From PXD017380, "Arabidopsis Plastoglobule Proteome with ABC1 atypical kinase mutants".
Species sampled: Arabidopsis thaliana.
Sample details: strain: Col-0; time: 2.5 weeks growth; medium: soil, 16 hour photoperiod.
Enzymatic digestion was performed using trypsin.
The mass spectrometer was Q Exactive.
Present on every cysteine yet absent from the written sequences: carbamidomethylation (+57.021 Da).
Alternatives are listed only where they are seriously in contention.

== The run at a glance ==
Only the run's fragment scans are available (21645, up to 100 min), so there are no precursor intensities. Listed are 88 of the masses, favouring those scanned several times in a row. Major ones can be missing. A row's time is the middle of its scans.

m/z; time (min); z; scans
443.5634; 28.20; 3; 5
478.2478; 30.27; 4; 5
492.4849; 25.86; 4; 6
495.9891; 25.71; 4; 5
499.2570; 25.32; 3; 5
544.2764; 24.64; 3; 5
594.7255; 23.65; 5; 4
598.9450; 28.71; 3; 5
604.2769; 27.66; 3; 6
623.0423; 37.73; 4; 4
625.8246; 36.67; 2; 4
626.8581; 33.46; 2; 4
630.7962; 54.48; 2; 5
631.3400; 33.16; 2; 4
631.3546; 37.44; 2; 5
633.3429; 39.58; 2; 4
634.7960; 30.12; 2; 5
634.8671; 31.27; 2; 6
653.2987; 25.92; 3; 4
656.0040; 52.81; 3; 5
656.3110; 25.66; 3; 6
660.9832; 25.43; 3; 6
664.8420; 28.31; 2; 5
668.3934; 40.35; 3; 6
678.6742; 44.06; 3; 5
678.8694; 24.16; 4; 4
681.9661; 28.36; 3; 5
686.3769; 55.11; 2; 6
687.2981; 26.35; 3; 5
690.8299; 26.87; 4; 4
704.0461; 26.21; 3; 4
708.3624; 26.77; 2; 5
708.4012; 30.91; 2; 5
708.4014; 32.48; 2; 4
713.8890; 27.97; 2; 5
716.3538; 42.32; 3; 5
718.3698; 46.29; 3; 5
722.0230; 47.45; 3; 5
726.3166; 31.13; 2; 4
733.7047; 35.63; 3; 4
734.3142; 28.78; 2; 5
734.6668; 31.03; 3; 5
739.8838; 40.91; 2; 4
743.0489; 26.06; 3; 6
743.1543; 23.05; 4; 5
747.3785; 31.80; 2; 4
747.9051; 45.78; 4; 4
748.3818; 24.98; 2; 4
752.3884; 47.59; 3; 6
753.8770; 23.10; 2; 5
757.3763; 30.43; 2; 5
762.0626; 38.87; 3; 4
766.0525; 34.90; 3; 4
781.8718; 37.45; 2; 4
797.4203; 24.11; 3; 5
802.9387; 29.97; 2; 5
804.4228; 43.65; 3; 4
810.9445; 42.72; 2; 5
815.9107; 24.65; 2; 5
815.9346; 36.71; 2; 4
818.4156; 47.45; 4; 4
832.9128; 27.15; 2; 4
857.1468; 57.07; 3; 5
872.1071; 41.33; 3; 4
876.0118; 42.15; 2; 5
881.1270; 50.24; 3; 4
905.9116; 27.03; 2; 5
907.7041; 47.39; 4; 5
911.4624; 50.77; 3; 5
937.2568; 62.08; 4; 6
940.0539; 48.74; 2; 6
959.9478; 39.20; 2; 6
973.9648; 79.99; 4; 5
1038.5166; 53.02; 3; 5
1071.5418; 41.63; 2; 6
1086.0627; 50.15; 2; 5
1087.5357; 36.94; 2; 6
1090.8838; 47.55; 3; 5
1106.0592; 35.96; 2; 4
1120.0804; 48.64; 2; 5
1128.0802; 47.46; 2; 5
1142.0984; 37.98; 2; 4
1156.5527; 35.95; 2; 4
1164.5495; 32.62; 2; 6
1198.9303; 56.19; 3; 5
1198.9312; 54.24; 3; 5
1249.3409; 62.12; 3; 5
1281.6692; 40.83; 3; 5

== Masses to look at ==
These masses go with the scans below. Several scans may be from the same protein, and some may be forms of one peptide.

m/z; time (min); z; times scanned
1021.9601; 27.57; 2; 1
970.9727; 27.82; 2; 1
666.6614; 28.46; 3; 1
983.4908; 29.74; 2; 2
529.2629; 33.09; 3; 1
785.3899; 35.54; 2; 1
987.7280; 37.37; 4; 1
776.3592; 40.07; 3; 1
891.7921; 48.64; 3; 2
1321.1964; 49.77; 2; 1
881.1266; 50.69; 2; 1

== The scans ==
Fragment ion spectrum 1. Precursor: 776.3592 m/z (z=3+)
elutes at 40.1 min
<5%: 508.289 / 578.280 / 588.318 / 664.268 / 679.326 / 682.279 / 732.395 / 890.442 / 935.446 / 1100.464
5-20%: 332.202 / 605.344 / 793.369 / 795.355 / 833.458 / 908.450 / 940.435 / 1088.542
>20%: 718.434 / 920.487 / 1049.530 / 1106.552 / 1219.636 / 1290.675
Hits:
  EEATHNLLFATCFNTWGGMK (90%)
Protein: Allene oxide synthase, chloroplastic (CYP74A, Q96242)
Annotated peaks:
  940.435 y8
  908.450 b8
  793.369 y7
  795.355 b7
  1100.464 y9
  890.442 b8-H2O
  578.280 y5
  664.268 b6-H2O
  682.279 b6
  679.326 y6

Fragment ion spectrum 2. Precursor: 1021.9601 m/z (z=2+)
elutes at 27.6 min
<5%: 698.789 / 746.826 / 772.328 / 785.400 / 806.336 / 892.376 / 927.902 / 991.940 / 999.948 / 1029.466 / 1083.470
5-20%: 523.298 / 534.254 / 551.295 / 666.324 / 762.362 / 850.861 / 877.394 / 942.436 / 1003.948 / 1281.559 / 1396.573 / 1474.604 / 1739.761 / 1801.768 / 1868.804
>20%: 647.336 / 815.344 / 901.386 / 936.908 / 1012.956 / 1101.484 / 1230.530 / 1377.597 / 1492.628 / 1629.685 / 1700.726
Hits:
  GIATAHDFESHDDITEER (99%)
Protein: Photosystem I P700 chlorophyll a apoprotein A2 (psaB, P56767)
Annotated peaks:
  1492.628 y12
  1629.685 y13
  1377.597 y11
  815.344 y13++
  1101.484 y9
  936.908 y16++
  1230.530 y10
  1012.956 parent-H2O++
  1700.726 y14
  901.386 y15++
  647.336 y5
  1396.573 b13
  762.362 y6
  850.861 y14++
  1801.768 y15
  1868.804 b17
  666.324 b7
  942.436 b9
  1281.559 b12
  1739.761 b16
  551.295 b6
  877.394 y7
  534.254 y4
  523.298 a6
  1474.604 y12-H2O
  927.902 y16-H2O++
  806.336 y13-H2O++
  1083.470 y9-H2O
  1029.466 b10
  892.376 y15-H2O++
  698.789 b13++

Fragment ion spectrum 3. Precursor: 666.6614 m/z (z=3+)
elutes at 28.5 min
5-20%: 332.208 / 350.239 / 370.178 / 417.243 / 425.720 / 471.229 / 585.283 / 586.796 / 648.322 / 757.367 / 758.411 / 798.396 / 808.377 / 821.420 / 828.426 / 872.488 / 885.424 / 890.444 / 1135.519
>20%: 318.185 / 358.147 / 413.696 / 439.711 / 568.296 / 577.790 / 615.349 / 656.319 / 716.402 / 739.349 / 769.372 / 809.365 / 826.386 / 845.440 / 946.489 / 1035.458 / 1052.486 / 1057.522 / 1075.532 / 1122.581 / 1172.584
Hits:
  HVLW(+31.99)SNGPETETPTVGNK (90%)
Protein: Allene oxide synthase, chloroplastic (CYP74A, Q96242)
Annotated peaks:
  615.349 y6
  826.386 b7
  716.402 y7
  946.489 y9
  845.440 y8
  809.365 b7-NH3
  568.296 b4
  1052.486 b9
  1057.522 y10-H2O
  1035.458 b9-NH3
  1075.532 y10
  413.696 b7++
  769.372 b6
  1172.584 y11
  577.790 y11-H2O++
  417.243 y4
  1135.519 b10-H2O
  808.377 b7-H2O
  332.208 b3-H2O
  586.796 y11++
  798.396 a7

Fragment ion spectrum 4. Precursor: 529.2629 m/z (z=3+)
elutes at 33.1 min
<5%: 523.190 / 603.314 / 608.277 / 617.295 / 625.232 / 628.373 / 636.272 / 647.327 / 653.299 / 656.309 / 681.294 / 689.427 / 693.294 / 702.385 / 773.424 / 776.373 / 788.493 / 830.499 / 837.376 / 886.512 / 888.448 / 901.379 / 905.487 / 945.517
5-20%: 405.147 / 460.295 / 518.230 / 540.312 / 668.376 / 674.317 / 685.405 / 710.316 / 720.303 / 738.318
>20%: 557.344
Hits:
  AGEM(+15.99)LYGYQPLATR (99%)
Protein: Allene oxide synthase, chloroplastic (CYP74A, Q96242)
Annotated peaks:
  557.344 y5
  668.376 y6-NH3
  738.318 b7
  460.295 y4
  674.317 b7-CH4SO
  720.303 b7-H2O
  685.405 y6
  518.230 b5
  405.147 b4
  540.312 y5-NH3
  681.294 b6
  617.295 b6-CH4SO
  901.379 b8
  905.487 y8
  653.299 a6

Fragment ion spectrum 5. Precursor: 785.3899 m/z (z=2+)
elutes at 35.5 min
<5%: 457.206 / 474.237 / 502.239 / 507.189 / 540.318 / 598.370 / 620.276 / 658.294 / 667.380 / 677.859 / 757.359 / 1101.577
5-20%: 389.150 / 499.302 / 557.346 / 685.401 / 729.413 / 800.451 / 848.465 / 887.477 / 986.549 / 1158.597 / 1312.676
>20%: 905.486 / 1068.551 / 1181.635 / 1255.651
Compared with scan 4, this peptide measures about 16.00 Da lighter. The peaks in common include scan 4's y5, y6 and y8. Shifted by that mass: scan 4's b4 to 389.150, b5 to 502.239.
Hits:
  AGEMLYGYQPLATR (99%)
Protein: Allene oxide synthase, chloroplastic (CYP74A, Q96242)
Annotated peaks:
  1068.551 y9
  905.486 y8
  1181.635 y10
  887.477 y8-H2O
  557.346 y5
  848.465 y7
  685.401 y6
  1312.676 y11
  389.150 b4
  474.237 a5
  540.318 y5-NH3
  502.239 b5
Likely co-fragmented peptide: NTVPGDVSAMVPGGIR (2+), giving y5 499.302, y6 598.370, y7 729.413, y8 800.451, y10 986.549, y11 1101.577, y12 1158.597, y13 1255.651

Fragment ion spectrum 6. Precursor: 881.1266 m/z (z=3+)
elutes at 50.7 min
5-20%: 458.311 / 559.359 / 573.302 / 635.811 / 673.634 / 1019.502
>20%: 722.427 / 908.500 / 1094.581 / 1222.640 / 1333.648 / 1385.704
Hits:
  GGALGPVNIAYSGVYQWWYTIGLR (90%)
Protein: Photosystem I P700 chlorophyll a apoprotein A2 (psaB, P56767)
Annotated peaks:
  908.500 y7
  1094.581 y8
  722.427 y6
  1222.640 y9
  1385.704 y10
  559.359 y5
  458.311 y4

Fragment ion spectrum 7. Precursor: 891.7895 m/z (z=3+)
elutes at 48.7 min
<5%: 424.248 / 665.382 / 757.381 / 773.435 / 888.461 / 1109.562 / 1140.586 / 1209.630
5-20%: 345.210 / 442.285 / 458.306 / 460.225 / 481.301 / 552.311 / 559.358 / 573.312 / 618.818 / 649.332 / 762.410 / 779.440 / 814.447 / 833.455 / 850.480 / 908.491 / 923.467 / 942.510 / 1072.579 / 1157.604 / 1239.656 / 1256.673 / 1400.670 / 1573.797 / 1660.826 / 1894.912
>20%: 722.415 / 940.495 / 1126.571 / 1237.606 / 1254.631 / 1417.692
Against scan 6, the neutral mass is about 31.99 Da heavier. The peaks in common include scan 6's y4, y5 and y6. Moved by the same mass: that scan's y7 to 940.495, y8 to 1126.571, y9 to 1254.631, y10 to 1417.692.
Hits:
  GGALGPVNIAYSGVYQWW(+31.99)YTIGLR (90%)
Protein: Photosystem I P700 chlorophyll a apoprotein A2 (psaB, P56767)
Annotated peaks:
  1126.571 y8
  1417.692 y10
  1254.631 y9
  940.495 y7
  722.415 y6
  1237.606 y9-NH3
  1660.826 y13
  559.358 y5
  923.467 y7-NH3
  1894.912 y15
  1573.797 y12
  1157.604 b13
  1256.673 b14
  458.306 y4
  618.818 y9-H2O++
  779.440 b9
  762.410 b9-NH3
  850.480 b10
  1400.670 y10-NH3
  1239.656 b14-NH3
  649.332 b8-NH3
  833.455 b10-NH3
  552.311 b7
  1109.562 y8-NH3
  1140.586 b13-NH3

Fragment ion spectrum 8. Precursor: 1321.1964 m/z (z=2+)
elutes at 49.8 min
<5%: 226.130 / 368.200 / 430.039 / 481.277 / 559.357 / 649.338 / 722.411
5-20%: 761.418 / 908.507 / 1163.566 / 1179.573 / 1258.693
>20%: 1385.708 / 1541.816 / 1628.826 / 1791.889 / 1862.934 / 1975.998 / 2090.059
Same neutral mass as scan 6, at another charge. Shared peaks include scan 6's y5, y6, y7 and y10.
Hits:
  GGALGPVNIAYSGVYQWWYTIGLR (90%)
Protein: Photosystem I P700 chlorophyll a apoprotein A2 (psaB, P56767)
Annotated peaks:
  1862.934 y15
  1791.889 y14
  1975.998 y16
  1628.826 y13
  2090.059 y17
  1385.708 y10
  1541.816 y12
  908.507 y7
  559.357 y5
  722.411 y6
  649.338 b8-NH3

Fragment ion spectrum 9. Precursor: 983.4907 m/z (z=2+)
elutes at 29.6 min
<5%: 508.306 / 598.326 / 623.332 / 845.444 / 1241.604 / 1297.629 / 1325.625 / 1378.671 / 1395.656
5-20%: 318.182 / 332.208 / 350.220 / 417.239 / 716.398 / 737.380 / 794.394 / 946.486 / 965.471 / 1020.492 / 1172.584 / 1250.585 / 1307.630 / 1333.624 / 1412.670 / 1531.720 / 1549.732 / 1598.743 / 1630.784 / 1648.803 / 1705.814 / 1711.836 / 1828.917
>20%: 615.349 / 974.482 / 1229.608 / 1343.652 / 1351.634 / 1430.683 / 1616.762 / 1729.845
Relative to scan 3, this peptide measures about 32.00 Da lighter. Recurring here: scan 3's y6, y7, y8, y9 and y11. Moved by the same mass: scan 3's b6 to 737.380, b7 to 794.394, b9 to 1020.492.
Hits:
  HVLWSNGPETETPTVGNK (99%)
Protein: Allene oxide synthase, chloroplastic (CYP74A, Q96242)
Annotated peaks:
  1729.845 y16
  1430.683 y14
  1616.762 y15
  615.349 y6
  1229.608 y12
  1351.634 b12
  974.482 parent-H2O++
  1343.652 y13
  1711.836 y16-H2O
  1172.584 y11
  332.208 b3-H2O
  1250.585 b11
  1333.624 b12-H2O
  350.220 b3
  1412.670 y14-H2O
  1648.803 b15
  716.398 y7
  1598.743 y15-H2O
  318.182 y3
  1549.732 b14
  1828.917 y17
  737.380 b6
  946.486 y9
  794.394 b7
  1531.720 b14-H2O
  1020.492 b9
  1705.814 b16
  1630.784 b15-H2O
  623.332 b5
  598.326 y6-NH3
  845.444 y8

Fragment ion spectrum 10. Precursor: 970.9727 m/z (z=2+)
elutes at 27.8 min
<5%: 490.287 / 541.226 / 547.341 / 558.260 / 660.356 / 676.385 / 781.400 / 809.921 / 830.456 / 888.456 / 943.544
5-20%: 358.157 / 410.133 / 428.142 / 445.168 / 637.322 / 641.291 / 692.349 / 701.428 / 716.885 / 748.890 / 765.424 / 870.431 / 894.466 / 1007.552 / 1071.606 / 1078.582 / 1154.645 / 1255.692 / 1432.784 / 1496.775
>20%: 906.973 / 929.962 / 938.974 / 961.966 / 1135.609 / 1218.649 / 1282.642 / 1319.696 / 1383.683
Hits:
  SNGGELTM(+15.99)GAIEKM(+15.99)ELTK (99%)
Protein: Allene oxide synthase, chloroplastic (CYP74A, Q96242)
Annotated peaks:
  938.974 parent-CH4SO++
  1319.696 y12-CH4SO
  1135.609 y10
  1383.683 y12
  1218.649 y11-CH4SO
  961.966 parent-H2O++
  1282.642 y11
  1071.606 y10-CH4SO
  870.431 y16++
  1007.552 y8
  1432.784 y13-CH4SO
  1496.775 y13
  894.466 y7
  765.424 y6
  748.890 y13++
  445.168 b5
  641.291 b7-H2O
  1078.582 y9
  637.322 y5
  428.142 b5-NH3
  692.349 y12++
  943.544 y8-CH4SO
  558.260 b6
  490.287 y4
  541.226 b6-NH3

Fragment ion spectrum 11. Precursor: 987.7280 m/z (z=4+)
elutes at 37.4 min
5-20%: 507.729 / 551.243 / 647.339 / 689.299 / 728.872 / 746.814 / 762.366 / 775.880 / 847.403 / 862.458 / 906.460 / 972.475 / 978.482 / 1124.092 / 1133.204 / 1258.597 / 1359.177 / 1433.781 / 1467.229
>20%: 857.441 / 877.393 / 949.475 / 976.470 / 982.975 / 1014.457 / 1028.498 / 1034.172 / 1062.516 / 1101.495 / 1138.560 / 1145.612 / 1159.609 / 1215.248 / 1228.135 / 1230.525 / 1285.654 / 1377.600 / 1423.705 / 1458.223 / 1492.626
Hits:
  FSQGLAQDPTTRRIWFGIATAHDFESHDDITEER picked at isotope +1 (90%)
Protein: Photosystem I P700 chlorophyll a apoprotein A2 (psaB, P56767)
Annotated peaks:
  1034.172 y26+++
  982.975 parent-H2O++++
  1285.654 b23++
  1159.609 b21++
  857.441 b23+++
  1101.495 y9
  1423.705 b25++
  1215.248 b32+++
  1377.600 y11
  949.475 b25+++
  1228.135 b22++
  877.393 y7
  1014.457 y8
  1492.626 y12
  1230.525 y10
  1062.516 b28+++
  1458.223 b26-H2O++
  1138.560 b30+++
  762.366 y6
  689.299 y11++
  1467.229 b26++
  1124.092 b20++
  978.482 b26+++
  906.460 b24+++
  647.339 y5
  847.403 b8
  1359.177 b24++
  551.243 y9++
  746.814 y12++
  507.729 y8++

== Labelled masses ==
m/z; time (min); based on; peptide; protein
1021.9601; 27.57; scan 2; GIATAHDFESHDDITEER; psaB
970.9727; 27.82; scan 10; SNGGELTM(+15.99)GAIEKM(+15.99)ELTK; CYP74A
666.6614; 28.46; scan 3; HVLW(+31.99)SNGPETETPTVGNK; CYP74A
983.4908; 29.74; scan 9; HVLWSNGPETETPTVGNK; CYP74A
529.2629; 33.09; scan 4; AGEM(+15.99)LYGYQPLATR; CYP74A
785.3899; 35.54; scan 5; AGEMLYGYQPLATR; CYP74A
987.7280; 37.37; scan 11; FSQGLAQDPTTRRIWFGIATAHDFESHDDITEER picked at isotope +1; psaB
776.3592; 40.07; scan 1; EEATHNLLFATCFNTWGGMK; CYP74A
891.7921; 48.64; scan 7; GGALGPVNIAYSGVYQWW(+31.99)YTIGLR; psaB
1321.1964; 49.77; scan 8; GGALGPVNIAYSGVYQWWYTIGLR; psaB
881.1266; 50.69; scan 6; GGALGPVNIAYSGVYQWWYTIGLR; psaB

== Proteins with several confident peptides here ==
- Scans 1, 3, 4, 5, 9 and 10: 4 peptides of Allene oxide synthase, chloroplastic (CYP74A, Q96242). These scans cover residues 308-327, 358-375, 412-425 and 452-469 of its 518 residues.
- Scans 2, 6, 7, 8 and 11: 3 peptides of Photosystem I P700 chlorophyll a apoprotein A2 (psaB, P56767). These scans cover residues 8-41 and 107-130 of its 734 residues.